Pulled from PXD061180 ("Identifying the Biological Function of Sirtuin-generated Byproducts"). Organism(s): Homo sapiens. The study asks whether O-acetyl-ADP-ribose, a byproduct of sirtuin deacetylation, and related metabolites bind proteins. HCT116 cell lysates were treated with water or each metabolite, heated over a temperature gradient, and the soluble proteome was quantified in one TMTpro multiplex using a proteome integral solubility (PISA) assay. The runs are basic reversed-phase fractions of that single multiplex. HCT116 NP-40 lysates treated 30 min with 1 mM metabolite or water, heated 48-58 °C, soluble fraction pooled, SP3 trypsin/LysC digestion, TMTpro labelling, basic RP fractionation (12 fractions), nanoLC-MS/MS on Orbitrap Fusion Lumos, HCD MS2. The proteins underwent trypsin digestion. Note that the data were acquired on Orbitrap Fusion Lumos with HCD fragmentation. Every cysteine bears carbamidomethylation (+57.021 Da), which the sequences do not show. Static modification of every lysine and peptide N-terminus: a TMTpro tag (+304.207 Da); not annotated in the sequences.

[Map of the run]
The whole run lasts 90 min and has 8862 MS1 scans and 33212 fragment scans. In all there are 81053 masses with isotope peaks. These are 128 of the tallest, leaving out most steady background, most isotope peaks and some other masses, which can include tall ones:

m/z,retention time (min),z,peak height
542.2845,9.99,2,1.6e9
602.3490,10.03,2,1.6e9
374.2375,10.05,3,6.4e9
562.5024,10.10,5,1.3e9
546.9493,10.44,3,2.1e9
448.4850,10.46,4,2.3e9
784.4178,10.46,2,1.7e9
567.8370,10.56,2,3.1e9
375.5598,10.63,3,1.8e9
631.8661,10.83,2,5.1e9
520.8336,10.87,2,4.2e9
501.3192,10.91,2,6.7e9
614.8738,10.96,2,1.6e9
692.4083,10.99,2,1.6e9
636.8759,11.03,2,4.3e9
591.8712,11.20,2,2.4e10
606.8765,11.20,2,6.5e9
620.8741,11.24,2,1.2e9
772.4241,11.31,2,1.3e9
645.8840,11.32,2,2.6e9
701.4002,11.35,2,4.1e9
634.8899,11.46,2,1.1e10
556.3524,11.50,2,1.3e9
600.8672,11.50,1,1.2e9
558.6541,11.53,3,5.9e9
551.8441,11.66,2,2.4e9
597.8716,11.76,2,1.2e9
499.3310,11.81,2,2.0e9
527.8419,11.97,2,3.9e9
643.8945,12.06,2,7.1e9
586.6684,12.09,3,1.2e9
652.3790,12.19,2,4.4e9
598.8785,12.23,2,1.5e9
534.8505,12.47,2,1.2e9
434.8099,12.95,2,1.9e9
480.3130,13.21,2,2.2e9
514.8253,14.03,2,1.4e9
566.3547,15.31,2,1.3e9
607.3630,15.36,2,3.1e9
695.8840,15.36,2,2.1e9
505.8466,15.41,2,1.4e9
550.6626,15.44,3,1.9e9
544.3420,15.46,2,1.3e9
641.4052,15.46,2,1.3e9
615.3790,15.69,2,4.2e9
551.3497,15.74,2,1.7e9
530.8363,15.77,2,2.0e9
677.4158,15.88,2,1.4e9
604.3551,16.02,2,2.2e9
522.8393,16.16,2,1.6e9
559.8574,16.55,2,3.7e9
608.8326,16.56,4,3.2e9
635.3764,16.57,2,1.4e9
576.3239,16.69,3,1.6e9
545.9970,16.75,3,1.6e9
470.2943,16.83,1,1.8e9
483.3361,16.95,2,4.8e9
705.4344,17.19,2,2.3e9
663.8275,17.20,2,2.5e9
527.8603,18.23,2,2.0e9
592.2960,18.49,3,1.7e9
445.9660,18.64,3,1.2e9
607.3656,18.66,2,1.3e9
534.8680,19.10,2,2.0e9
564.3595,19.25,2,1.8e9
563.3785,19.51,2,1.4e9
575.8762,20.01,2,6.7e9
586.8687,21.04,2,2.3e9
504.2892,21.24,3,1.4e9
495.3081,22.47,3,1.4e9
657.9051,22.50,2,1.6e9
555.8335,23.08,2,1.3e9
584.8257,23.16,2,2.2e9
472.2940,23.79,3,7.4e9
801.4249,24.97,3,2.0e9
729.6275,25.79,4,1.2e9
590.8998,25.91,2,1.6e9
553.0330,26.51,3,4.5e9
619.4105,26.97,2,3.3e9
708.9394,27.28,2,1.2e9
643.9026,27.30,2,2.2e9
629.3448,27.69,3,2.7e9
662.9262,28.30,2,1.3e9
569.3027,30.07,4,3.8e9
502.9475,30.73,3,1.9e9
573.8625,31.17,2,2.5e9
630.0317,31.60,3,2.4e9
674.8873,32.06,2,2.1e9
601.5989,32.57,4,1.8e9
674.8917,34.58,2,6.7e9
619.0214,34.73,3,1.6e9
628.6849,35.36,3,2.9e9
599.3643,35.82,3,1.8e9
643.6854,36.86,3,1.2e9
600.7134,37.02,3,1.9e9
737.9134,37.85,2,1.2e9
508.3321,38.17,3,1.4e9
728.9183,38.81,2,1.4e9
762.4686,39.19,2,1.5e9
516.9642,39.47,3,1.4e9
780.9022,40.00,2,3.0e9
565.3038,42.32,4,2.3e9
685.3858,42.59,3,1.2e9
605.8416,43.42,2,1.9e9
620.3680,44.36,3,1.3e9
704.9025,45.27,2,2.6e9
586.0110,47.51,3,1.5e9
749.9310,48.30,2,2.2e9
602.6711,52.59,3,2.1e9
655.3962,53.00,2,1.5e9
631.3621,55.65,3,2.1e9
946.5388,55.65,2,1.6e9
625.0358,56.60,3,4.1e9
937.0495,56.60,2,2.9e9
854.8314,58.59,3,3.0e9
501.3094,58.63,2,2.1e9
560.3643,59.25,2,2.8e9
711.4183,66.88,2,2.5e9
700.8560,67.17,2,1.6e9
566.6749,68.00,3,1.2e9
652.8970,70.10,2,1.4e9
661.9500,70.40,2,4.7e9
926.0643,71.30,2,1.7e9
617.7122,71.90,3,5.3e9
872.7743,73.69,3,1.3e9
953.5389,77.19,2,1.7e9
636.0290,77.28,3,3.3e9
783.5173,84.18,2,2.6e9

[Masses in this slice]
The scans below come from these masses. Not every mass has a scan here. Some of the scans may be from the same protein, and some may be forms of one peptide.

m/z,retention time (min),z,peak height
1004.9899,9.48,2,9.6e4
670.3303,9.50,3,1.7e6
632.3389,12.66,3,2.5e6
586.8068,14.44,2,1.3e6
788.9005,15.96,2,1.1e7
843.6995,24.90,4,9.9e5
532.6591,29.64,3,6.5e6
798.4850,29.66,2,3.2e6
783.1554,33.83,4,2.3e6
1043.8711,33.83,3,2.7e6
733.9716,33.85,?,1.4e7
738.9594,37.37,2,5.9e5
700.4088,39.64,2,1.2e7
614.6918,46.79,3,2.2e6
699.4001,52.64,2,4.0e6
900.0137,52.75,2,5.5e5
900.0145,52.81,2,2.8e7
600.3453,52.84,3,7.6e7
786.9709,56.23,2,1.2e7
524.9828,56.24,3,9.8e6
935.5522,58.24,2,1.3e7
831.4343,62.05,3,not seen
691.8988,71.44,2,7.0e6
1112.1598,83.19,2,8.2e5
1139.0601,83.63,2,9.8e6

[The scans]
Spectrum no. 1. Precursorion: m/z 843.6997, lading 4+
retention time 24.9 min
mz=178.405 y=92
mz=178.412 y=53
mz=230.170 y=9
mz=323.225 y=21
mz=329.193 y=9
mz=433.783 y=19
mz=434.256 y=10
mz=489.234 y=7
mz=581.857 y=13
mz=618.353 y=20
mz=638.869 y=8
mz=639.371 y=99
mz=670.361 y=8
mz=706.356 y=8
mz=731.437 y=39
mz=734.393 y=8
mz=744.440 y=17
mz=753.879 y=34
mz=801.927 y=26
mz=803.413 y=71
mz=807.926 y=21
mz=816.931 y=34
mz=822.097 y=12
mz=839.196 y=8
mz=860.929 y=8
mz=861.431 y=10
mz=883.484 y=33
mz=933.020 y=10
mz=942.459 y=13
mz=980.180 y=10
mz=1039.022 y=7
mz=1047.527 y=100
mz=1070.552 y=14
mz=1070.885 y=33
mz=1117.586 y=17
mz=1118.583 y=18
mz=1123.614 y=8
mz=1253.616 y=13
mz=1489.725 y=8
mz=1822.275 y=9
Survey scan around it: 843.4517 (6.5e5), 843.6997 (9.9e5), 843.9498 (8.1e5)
Suggested sequence: EKPAQDPLYDVPNASGGQAGGPQRPGR as its M+1 isotope
Estimated confidence: probable, 90%
From: Ras and Rab interactor 1 (RIN1, Q13671)
Annotated peaks: {"329.193": "y3", "433.783": "b2 2+", "434.256": "b1", "489.234": "int(DPLY)", "581.857": "b5 2+", "639.371": "b6 2+", "744.440": "b8 2+", "753.879": "y16 2+", "803.413": "y17 2+", "839.196": "p-NH3 4+", "860.929": "y18 2+", "861.431": "y18 2+ isotope", "883.484": "b10 2+", "933.020": "b11 2+", "942.459": "y19 2+", "1039.022": "y21-NH3 2+", "1047.527": "y21 2+", "1489.725": "y16-NH3"}

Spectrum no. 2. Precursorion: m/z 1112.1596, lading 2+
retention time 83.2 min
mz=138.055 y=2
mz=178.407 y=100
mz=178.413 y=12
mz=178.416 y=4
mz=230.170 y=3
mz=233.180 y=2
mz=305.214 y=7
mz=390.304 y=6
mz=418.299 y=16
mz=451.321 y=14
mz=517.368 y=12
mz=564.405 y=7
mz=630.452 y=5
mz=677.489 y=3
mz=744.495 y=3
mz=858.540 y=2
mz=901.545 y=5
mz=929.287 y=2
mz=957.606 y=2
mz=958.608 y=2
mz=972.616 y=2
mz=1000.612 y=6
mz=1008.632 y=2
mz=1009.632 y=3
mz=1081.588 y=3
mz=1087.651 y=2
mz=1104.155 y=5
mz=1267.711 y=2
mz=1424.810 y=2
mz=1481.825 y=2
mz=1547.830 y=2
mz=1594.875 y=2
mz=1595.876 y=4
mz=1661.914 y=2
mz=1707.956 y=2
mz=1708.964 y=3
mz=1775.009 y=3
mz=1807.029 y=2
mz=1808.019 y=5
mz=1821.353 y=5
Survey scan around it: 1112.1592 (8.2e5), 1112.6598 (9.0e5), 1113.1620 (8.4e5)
Suggested sequence: IVINGGVEETTELLK
Estimated confidence: secure, 99%
From: Aldehyde dehydrogenase family 3 member A2 (ALDH3A2, P51648)
Annotated peaks: {"305.214": "intact tag", "390.304": "a1", "418.299": "b1", "451.321": "y1", "517.368": "b2", "564.405": "y2", "630.452": "b3", "677.489": "y3", "744.495": "b4", "858.540": "b6", "957.606": "b7", "958.608": "b7 isotope", "1008.632": "y6"}

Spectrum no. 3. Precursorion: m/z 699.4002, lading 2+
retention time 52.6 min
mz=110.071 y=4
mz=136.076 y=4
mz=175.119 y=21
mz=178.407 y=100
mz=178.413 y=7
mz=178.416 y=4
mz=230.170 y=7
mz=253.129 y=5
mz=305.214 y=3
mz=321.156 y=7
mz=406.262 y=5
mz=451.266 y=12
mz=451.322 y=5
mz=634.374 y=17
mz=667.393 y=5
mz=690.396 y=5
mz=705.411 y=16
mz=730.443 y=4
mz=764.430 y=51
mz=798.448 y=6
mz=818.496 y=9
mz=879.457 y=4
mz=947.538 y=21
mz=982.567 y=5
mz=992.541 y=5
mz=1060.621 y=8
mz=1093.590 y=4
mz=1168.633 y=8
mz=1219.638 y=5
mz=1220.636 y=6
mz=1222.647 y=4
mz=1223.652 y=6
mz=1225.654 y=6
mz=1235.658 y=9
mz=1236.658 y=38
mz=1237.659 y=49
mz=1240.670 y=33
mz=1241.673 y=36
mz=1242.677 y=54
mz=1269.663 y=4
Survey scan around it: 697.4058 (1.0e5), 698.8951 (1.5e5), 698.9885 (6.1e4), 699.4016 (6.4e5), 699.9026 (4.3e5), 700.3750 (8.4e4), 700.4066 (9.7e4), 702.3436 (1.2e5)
Suggested sequence: TLDAIELYR
Estimated confidence: secure, 99%
From: WD repeat-containing protein 35 (WDR35, Q9P2L0)
Annotated peaks: {"136.076": "Y immonium", "175.119": "y1", "305.214": "intact tag", "321.156": "y2-NH3", "406.262": "b1", "451.266": "y3", "634.374": "b3", "690.396": "p-H2O 2+", "705.411": "b4", "764.430": "y6", "818.496": "b5", "879.457": "y7", "947.538": "b6", "992.541": "y8", "1060.621": "b7"}

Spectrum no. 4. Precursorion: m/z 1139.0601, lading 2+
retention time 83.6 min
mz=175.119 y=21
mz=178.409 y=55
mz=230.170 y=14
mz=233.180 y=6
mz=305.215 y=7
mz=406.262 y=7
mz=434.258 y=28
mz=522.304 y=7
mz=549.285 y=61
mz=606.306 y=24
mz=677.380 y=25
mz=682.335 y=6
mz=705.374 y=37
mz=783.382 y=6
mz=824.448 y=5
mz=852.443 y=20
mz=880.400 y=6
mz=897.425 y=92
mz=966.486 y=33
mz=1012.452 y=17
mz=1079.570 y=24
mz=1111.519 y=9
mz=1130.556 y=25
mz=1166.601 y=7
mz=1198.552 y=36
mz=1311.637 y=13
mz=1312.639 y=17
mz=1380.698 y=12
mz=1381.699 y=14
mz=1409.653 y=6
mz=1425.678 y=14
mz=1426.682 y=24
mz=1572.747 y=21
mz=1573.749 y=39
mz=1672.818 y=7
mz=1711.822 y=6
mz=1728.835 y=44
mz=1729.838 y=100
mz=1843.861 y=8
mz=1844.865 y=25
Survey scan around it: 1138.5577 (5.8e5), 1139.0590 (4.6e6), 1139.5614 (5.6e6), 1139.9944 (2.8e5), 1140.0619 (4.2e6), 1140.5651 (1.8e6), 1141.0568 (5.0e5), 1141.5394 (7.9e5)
Suggested sequence: EDGVFNISVDNTCSLFR
Estimated confidence: secure, 99%
From: GMP synthase [glutamine-hydrolyzing] (GMPS, P49915)
Annotated peaks: {"175.119": "y1", "305.215": "intact tag", "406.262": "a1", "434.258": "b1", "522.304": "y4", "549.285": "b2", "606.306": "b3", "677.380": "a4", "682.335": "y5", "705.374": "b4", "783.382": "y6", "824.448": "a5", "852.443": "b5", "880.400": "y7-NH3", "897.425": "y7", "966.486": "b6", "1012.452": "y8", "1079.570": "b7", "1111.519": "y9", "1130.556": "p-NH3 2+", "1166.601": "b8", "1198.552": "y10", "1311.637": "y11", "1312.639": "y11 isotope", "1380.698": "b10", "1381.699": "b10 isotope", "1425.678": "y12", "1426.682": "y12 isotope", "1572.747": "y13", "1573.749": "y13 isotope", "1711.822": "y15-NH3", "1728.835": "y15", "1843.861": "y16"}

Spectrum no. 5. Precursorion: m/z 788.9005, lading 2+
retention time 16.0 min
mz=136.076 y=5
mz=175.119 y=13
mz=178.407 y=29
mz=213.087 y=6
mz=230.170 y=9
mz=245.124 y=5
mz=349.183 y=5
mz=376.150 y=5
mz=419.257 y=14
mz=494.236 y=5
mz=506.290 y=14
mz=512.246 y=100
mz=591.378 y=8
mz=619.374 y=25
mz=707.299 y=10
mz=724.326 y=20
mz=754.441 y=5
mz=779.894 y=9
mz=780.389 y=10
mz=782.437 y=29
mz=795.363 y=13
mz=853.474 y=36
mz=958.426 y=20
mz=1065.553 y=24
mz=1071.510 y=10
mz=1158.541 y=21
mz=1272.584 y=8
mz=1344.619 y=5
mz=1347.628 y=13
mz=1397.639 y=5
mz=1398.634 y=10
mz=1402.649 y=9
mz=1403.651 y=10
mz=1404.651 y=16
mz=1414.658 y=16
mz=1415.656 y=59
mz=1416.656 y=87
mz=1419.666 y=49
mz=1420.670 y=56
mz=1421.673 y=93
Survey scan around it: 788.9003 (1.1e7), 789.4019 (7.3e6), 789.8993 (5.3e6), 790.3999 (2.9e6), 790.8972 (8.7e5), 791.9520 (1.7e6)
Suggested sequence: NSLYAPDYSSR
Estimated confidence: secure, 99%
From: CBY1-interacting BAR domain-containing protein 1 (CIBAR1, A1XBS5)
Annotated peaks: {"136.076": "Y immonium", "175.119": "y1", "213.087": "int(PD)", "245.124": "y2-NH3", "349.183": "y3", "376.150": "int(PDY)", "419.257": "b1", "494.236": "y4-H2O", "506.290": "b2", "512.246": "y4", "591.378": "a3", "619.374": "b3", "707.299": "y6-NH3", "724.326": "y6", "754.441": "a4", "779.894": "p-H2O 2+", "780.389": "p-NH3 2+", "782.437": "b4", "795.363": "y7", "853.474": "b5", "958.426": "y8", "1065.553": "b7", "1071.510": "y9", "1158.541": "y10"}

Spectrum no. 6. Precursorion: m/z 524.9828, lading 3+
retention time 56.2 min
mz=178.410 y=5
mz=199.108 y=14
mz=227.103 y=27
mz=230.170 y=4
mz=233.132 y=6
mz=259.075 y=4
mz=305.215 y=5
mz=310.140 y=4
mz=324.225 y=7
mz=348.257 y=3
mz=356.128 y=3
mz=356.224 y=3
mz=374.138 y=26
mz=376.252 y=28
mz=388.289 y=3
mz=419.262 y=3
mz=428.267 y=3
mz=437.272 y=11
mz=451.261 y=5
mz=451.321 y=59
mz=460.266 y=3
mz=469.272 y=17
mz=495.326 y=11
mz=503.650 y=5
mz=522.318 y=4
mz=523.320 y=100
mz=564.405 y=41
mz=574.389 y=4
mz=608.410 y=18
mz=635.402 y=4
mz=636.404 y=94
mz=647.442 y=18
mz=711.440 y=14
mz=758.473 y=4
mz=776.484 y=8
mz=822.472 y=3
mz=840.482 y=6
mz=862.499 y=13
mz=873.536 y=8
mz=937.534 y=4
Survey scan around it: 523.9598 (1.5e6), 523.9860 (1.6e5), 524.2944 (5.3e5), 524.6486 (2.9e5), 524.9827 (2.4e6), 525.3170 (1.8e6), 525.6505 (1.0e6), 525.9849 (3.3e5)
Suggested sequence: AFIPEM[+15.9949]LK
Estimated confidence: secure, 99%
From: Nuclear respiratory factor 1 (NRF1, Q16656)
Annotated peaks: {"199.108": "int(PE-CO)", "227.103": "int(PE)", "305.215": "intact tag", "324.225": "y3-CH4SO 2+", "348.257": "a1", "356.128": "int(PEM[+15.9949]-H2O)", "356.224": "y3 2+", "374.138": "int(PEM[+15.9949])", "376.252": "b1", "437.272": "y5-CH4SO 2+", "451.321": "y1", "460.266": "y5-H2O 2+", "469.272": "y5 2+", "495.326": "a2", "503.650": "p-CH4SO 3+", "523.320": "b2", "564.405": "y2", "608.410": "a3", "636.404": "b3", "647.442": "y3-CH4SO", "711.440": "y3", "776.484": "y4-CH4SO", "822.472": "y4-H2O", "840.482": "y4", "862.499": "b5", "873.536": "y5-CH4SO", "937.534": "y5"}

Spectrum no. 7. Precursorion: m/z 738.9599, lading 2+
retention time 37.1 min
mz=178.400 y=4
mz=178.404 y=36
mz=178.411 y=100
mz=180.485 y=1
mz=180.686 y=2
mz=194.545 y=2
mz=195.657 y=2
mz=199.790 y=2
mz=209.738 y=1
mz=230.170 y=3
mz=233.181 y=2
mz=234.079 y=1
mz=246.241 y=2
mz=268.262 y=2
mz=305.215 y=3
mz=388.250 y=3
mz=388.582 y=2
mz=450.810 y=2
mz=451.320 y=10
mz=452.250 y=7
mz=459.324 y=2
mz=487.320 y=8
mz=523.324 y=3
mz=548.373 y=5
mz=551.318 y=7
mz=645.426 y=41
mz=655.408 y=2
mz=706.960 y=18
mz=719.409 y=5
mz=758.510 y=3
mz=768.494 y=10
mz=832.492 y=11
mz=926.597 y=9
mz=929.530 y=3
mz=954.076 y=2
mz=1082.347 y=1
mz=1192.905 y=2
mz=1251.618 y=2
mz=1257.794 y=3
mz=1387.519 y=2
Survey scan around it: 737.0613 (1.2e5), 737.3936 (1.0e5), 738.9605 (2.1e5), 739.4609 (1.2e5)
Suggested sequence: M[+15.9949]VPALPPK
Estimated confidence: secure, 99%
From: Sorting nexin-8 (SNX8, Q9Y5X2)
Annotated peaks: {"305.215": "intact tag", "451.320": "y1", "452.250": "b1", "487.320": "b2-CH4SO", "523.324": "a2", "548.373": "y2", "551.318": "b2", "645.426": "y3", "655.408": "b4-CH4SO", "706.960": "p-CH4SO 2+", "719.409": "b4", "758.510": "y4", "768.494": "b5-CH4SO", "832.492": "b5", "926.597": "y6"}

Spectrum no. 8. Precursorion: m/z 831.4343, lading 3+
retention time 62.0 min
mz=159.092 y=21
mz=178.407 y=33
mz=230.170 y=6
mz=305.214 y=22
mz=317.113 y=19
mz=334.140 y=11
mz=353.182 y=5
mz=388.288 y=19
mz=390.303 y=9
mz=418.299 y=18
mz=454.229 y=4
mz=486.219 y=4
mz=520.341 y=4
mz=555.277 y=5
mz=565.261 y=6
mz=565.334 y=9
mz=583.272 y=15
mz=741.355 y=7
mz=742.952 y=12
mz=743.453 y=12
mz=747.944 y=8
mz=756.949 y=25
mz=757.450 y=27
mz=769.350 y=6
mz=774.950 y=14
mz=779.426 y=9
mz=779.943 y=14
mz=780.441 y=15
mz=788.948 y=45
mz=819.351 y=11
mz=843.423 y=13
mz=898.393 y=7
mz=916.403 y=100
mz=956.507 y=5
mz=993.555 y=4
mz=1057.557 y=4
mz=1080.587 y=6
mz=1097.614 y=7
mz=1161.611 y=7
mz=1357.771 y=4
Suggested sequence: IM[+15.9949]YDLTSKPPGTTEWE
Estimated confidence: secure, 99%
From: GMP synthase [glutamine-hydrolyzing] (GMPS, P49915)
Annotated peaks: {"159.092": "W immonium", "305.214": "intact tag", "334.140": "y2", "353.182": "int(PPGT)", "390.303": "a1", "418.299": "b1", "454.229": "int(PPGTT)", "486.219": "int(PGTTE)", "520.341": "int(SK)", "565.334": "b2", "583.272": "int(PPGTTE)", "779.426": "b4-CH4SO", "779.943": "b8-H2O 2+", "780.441": "b8-NH3 2+", "788.948": "b8 2+", "819.351": "y7", "843.423": "b4", "898.393": "y8-H2O", "916.403": "y8", "956.507": "b5", "993.555": "b6-CH4SO", "1057.557": "b6", "1080.587": "b7-CH4SO"}

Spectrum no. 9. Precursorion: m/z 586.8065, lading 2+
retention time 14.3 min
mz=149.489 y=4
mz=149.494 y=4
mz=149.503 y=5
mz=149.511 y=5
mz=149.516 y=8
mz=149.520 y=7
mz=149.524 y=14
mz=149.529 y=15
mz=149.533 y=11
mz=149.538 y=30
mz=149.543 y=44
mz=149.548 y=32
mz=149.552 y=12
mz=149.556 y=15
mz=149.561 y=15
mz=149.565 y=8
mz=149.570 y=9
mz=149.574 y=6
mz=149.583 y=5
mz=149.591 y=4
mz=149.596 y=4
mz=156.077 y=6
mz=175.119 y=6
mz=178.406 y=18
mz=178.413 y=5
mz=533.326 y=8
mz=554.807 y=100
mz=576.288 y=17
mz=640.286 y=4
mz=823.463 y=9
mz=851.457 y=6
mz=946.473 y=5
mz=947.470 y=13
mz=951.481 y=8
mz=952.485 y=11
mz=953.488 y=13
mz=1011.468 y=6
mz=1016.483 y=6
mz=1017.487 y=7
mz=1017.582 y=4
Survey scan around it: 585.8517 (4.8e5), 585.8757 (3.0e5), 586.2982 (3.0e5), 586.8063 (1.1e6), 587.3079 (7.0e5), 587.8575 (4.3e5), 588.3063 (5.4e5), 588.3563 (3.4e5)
Suggested sequence: IDNGFM[+15.9949]R
Estimated confidence: uncertain, 45%
From: GMP synthase [glutamine-hydrolyzing] (GMPS, P49915), if the peptide is right
Annotated peaks: {"175.119": "y1", "533.326": "b2", "554.807": "p-CH4SO 2+", "576.288": "y5-CH4SO", "640.286": "y5", "823.463": "a5", "851.457": "b5"}

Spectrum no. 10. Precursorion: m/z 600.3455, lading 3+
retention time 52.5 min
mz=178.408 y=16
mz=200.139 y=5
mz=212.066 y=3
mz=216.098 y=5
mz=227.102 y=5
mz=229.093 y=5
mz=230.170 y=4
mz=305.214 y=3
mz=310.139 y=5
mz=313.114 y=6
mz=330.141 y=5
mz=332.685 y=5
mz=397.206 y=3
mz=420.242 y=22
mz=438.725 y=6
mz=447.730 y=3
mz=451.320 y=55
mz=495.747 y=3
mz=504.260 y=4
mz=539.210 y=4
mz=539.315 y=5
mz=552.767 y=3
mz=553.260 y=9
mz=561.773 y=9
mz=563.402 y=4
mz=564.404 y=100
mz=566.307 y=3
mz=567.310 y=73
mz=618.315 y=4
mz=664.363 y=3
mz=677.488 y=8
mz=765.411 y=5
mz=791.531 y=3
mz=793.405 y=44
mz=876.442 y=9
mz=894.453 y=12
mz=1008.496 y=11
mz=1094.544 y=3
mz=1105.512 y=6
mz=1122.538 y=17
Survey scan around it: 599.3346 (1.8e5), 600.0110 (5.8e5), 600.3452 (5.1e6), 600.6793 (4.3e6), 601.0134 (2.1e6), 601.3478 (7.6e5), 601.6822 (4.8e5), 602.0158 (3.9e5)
Suggested sequence: DFPETNNILK
Estimated confidence: secure, 99%
From: GMP synthase [glutamine-hydrolyzing] (GMPS, P49915)
Annotated peaks: {"216.098": "int(TN)", "227.102": "int(PE)", "229.093": "int(NN)", "305.214": "intact tag", "330.141": "int(TNN)", "420.242": "b1", "451.320": "y1", "539.315": "a2", "564.404": "y2", "567.310": "b2", "664.363": "b3", "677.488": "y3", "765.411": "a4", "791.531": "y4", "793.405": "b4", "876.442": "b5-H2O", "894.453": "b5", "1008.496": "b6", "1094.544": "a7", "1105.512": "b7-NH3", "1122.538": "b7"}

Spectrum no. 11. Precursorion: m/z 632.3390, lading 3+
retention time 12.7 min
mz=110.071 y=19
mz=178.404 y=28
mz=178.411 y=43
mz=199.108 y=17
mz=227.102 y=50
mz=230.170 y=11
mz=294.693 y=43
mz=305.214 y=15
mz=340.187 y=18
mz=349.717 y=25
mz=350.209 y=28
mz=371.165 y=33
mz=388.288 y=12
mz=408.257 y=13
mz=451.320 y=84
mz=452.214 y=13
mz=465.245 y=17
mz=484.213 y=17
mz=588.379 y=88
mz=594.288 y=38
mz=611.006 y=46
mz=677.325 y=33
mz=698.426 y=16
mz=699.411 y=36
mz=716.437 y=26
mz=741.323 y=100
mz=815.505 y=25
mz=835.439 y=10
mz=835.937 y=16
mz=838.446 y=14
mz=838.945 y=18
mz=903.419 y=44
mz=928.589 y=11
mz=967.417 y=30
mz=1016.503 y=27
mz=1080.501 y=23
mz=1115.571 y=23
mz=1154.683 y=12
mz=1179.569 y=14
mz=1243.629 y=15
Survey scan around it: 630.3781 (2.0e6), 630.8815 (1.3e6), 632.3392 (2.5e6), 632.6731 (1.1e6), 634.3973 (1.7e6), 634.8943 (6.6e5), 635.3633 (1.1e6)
Suggested sequence: CEM[+15.9949]PELVQHK
Estimated confidence: secure, 99%
From: Cytoskeleton-associated protein 5 (CKAP5, Q14008)
Annotated peaks: {"110.071": "H immonium", "199.108": "int(PE-CO)", "227.102": "int(PE)", "294.693": "y2 2+", "305.214": "intact tag", "340.187": "int(PEL)", "350.209": "y3-NH3 2+", "408.257": "y4 2+", "451.320": "y1", "465.245": "b1", "588.379": "y2", "594.288": "b2", "611.006": "p-CH4SO 3+", "677.325": "b3-CH4SO", "698.426": "y3-H2O", "699.411": "y3-NH3", "716.437": "y3", "741.323": "b3", "815.505": "y4", "903.419": "b5-CH4SO", "928.589": "y5", "967.417": "b5", "1016.503": "b6-CH4SO", "1080.501": "b6", "1115.571": "b7-CH4SO", "1154.683": "y7", "1179.569": "b7", "1243.629": "b8-CH4SO"}

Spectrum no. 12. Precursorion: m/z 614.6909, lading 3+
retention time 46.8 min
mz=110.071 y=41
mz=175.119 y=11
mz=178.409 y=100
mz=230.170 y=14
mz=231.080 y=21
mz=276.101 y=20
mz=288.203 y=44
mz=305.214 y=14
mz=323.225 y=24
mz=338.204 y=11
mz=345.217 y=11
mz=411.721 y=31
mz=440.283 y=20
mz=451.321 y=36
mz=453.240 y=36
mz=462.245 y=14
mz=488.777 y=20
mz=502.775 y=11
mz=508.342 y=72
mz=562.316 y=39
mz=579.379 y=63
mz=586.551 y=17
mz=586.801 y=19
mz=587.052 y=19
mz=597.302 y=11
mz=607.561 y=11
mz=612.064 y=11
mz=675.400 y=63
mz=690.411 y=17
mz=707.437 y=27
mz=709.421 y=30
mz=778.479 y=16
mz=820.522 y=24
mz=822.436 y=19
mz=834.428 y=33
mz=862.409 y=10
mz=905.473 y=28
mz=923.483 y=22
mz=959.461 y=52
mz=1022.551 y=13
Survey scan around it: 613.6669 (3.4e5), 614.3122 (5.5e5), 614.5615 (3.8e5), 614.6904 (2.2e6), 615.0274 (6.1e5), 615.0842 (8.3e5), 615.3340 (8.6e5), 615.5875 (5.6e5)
Suggested sequence: EQLM[+15.9949]TVLQAGK
Estimated confidence: secure, 99%
From: Myb-binding protein 1A (MYBBP1A, Q9BQG0)
Annotated peaks: {"305.214": "intact tag", "451.321": "y1", "508.342": "y2", "562.316": "b2", "579.379": "y3", "675.400": "b3", "690.411": "y4-NH3", "707.437": "y4", "820.522": "y5", "822.436": "b4", "905.473": "b5-H2O", "923.483": "b5", "1022.551": "b6"}

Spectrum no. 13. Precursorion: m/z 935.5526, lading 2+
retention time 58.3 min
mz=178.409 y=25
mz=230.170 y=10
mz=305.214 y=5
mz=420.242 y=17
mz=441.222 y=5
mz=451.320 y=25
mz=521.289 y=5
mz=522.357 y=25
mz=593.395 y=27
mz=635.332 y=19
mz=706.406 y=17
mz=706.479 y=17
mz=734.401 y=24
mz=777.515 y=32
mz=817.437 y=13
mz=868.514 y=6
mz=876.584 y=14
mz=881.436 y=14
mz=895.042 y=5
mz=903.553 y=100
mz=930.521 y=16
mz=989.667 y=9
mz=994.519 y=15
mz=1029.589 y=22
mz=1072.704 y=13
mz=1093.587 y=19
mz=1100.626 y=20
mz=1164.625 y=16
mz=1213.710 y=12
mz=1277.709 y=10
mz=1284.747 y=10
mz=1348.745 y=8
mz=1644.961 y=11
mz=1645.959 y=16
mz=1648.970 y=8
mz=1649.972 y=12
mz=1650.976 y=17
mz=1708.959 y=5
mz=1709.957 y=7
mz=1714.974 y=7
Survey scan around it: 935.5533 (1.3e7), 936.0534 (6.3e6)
Suggested sequence: DTNVM[+15.9949]LVALAAK
Estimated confidence: secure, 99%
From: Cytoskeleton-associated protein 5 (CKAP5, Q14008)
Annotated peaks: {"305.214": "intact tag", "420.242": "b1", "451.320": "y1", "521.289": "b2", "522.357": "y2", "593.395": "y3", "635.332": "b3", "706.406": "a4", "706.479": "y4", "734.401": "b4", "777.515": "y5", "817.437": "b5-CH4SO", "876.584": "y6", "881.436": "b5", "903.553": "p-CH4SO 2+", "930.521": "b6-CH4SO", "989.667": "y7", "994.519": "b6", "1029.589": "b7-CH4SO", "1072.704": "y8-CH4SO", "1093.587": "b7", "1100.626": "b8-CH4SO", "1164.625": "b8", "1213.710": "b9-CH4SO", "1277.709": "b9", "1284.747": "b10-CH4SO", "1348.745": "b10"}

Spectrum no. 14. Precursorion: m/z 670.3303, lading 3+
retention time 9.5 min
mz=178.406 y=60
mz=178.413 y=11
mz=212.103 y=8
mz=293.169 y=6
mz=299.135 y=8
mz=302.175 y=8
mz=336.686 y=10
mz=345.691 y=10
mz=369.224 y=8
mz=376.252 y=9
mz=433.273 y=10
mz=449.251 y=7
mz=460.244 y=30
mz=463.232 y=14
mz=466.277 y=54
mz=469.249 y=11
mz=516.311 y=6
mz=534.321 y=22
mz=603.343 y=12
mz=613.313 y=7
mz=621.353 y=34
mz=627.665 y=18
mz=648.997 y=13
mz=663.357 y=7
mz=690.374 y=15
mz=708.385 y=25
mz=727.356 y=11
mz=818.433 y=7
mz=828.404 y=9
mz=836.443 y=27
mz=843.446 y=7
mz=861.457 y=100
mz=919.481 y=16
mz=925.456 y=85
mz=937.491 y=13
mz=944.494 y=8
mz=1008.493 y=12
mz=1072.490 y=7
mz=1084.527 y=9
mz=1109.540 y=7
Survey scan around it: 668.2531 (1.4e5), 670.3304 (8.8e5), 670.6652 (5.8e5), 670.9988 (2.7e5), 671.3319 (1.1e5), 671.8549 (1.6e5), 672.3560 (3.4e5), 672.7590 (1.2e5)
Suggested sequence: AGTSSQTM[+15.9949]PTNM[+15.9949]PPPR
Estimated confidence: secure, 99%
From: Mediator of RNA polymerase II transcription subunit 14 (MED14, O60244)
Annotated peaks: {"369.224": "y3", "376.252": "b1", "433.273": "b2", "449.251": "y4-NH3", "463.232": "y8 2+", "466.277": "y4", "516.311": "b3-H2O", "534.321": "b3", "603.343": "b4-H2O", "613.313": "y5", "621.353": "b4", "648.997": "p-CH4SO 3+", "663.357": "y6-CH4SO", "690.374": "b5-H2O", "708.385": "b5", "727.356": "y6", "818.433": "b6-H2O", "828.404": "y7", "836.443": "b6", "861.457": "y8-CH4SO", "919.481": "b7-H2O", "925.456": "y8", "937.491": "b7", "1008.493": "y9-CH4SO", "1072.490": "y9", "1084.527": "b8", "1109.540": "y10-CH4SO"}

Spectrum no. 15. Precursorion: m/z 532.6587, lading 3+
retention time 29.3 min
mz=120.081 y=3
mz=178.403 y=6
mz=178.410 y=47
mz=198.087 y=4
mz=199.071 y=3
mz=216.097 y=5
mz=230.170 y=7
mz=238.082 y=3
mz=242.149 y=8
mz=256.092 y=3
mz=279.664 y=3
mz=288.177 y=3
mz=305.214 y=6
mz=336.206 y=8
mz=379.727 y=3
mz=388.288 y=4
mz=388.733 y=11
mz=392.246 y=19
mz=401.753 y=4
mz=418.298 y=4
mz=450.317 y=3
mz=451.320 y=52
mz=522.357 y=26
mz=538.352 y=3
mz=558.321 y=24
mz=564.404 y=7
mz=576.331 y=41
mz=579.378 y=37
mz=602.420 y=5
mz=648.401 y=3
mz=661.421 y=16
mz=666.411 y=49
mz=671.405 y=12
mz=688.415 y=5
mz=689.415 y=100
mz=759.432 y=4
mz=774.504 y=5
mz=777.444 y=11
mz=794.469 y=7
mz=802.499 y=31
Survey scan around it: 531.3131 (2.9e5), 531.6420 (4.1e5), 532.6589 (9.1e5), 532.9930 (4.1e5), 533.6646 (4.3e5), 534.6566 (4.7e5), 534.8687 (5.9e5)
Suggested sequence: SPSLLQSGAK
Estimated confidence: secure, 99%
From: Myb-binding protein 1A (MYBBP1A, Q9BQG0)
Annotated peaks: {"198.087": "int(QS-H2O)", "216.097": "int(QS)", "242.149": "int(LQ)", "305.214": "intact tag", "388.733": "y5-H2O 2+", "392.246": "b1", "451.320": "y1", "522.357": "y2", "558.321": "b3-H2O", "576.331": "b3", "579.378": "y3", "648.401": "y4-H2O", "661.421": "a4", "666.411": "y4", "671.405": "b4-H2O", "689.415": "b4", "774.504": "a5", "777.444": "y5-NH3", "794.469": "y5", "802.499": "b5"}

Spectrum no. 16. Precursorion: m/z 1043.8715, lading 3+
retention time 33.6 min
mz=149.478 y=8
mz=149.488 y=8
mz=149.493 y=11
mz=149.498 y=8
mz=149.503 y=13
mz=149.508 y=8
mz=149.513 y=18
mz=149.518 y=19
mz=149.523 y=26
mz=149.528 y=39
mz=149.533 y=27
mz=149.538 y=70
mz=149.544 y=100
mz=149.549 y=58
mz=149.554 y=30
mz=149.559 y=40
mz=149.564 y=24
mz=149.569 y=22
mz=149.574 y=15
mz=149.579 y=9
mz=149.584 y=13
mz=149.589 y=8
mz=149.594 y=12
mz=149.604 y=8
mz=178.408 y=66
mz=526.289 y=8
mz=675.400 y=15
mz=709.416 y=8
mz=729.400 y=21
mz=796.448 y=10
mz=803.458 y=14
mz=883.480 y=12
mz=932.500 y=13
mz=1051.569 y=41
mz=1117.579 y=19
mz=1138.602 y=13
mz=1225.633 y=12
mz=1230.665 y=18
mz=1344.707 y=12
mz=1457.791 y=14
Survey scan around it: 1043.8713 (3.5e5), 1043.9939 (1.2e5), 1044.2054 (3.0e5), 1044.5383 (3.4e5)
Suggested sequence: QEIQEGQINIAM[+15.9949]ASASSPASSGGSGK
Estimated confidence: secure, 99%
From: BRCA1-associated protein (BRAP, Q7Z569)
Annotated peaks: {"526.289": "y9 2+", "675.400": "b3", "709.416": "y5", "796.448": "y6", "803.458": "b4", "883.480": "y7", "932.500": "b5", "1051.569": "y9", "1117.579": "b7", "1138.602": "y10", "1225.633": "y11", "1230.665": "b8", "1344.707": "b9", "1457.791": "b10"}

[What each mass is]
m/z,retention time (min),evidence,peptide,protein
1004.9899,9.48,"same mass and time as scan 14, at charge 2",AGTSSQTM[+15.9949]PTNM[+15.9949]PPPR,MED14
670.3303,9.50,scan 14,AGTSSQTM[+15.9949]PTNM[+15.9949]PPPR,MED14
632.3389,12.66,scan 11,CEM[+15.9949]PELVQHK,CKAP5
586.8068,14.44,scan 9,IDNGFM[+15.9949]R (only a guess),"GMPS, if the peptide is right"
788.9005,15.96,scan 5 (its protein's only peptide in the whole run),NSLYAPDYSSR,CIBAR1 (rests on one peptide)
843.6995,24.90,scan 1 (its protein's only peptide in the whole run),EKPAQDPLYDVPNASGGQAGGPQRPGR as its M+1 isotope,RIN1 (rests on one peptide)
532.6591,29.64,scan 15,SPSLLQSGAK,MYBBP1A
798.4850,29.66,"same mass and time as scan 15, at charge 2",SPSLLQSGAK,MYBBP1A
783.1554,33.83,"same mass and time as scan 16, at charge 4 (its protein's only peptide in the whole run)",QEIQEGQINIAM[+15.9949]ASASSPASSGGSGK,BRAP (rests on one peptide)
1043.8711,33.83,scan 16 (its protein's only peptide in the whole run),QEIQEGQINIAM[+15.9949]ASASSPASSGGSGK,BRAP (rests on one peptide)
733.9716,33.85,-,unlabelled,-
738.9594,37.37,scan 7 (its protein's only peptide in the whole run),M[+15.9949]VPALPPK,SNX8 (rests on one peptide)
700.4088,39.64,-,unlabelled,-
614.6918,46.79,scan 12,EQLM[+15.9949]TVLQAGK,MYBBP1A
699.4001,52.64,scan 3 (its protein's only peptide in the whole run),TLDAIELYR,WDR35 (rests on one peptide)
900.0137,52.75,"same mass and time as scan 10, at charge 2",DFPETNNILK,GMPS
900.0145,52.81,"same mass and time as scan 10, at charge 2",DFPETNNILK,GMPS
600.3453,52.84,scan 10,DFPETNNILK,GMPS
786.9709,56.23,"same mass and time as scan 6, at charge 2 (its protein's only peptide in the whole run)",AFIPEM[+15.9949]LK,NRF1 (rests on one peptide)
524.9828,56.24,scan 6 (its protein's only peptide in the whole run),AFIPEM[+15.9949]LK,NRF1 (rests on one peptide)
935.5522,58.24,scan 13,DTNVM[+15.9949]LVALAAK,CKAP5
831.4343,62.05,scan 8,IM[+15.9949]YDLTSKPPGTTEWE,GMPS
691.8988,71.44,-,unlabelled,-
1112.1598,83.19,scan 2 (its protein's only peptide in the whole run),IVINGGVEETTELLK,ALDH3A2 (rests on one peptide)
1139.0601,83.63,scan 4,EDGVFNISVDNTCSLFR,GMPS

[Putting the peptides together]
- Scans 4, 8 and 10: 3 peptides of GMP synthase [glutamine-hydrolyzing] (GMPS, P49915). These scans cover residues 125-141, 458-467 and 678-693 of its 693 residues. Scan 9 may belong here too.
- Scans 11 and 13: 2 peptides of Cytoskeleton-associated protein 5 (CKAP5, Q14008). These scans cover residues 331-342 and 1500-1509 of its 2032 residues.
- Scans 12 and 15: 2 peptides of Myb-binding protein 1A (MYBBP1A, Q9BQG0). These scans cover residues 758-768 and 1308-1317 of its 1328 residues.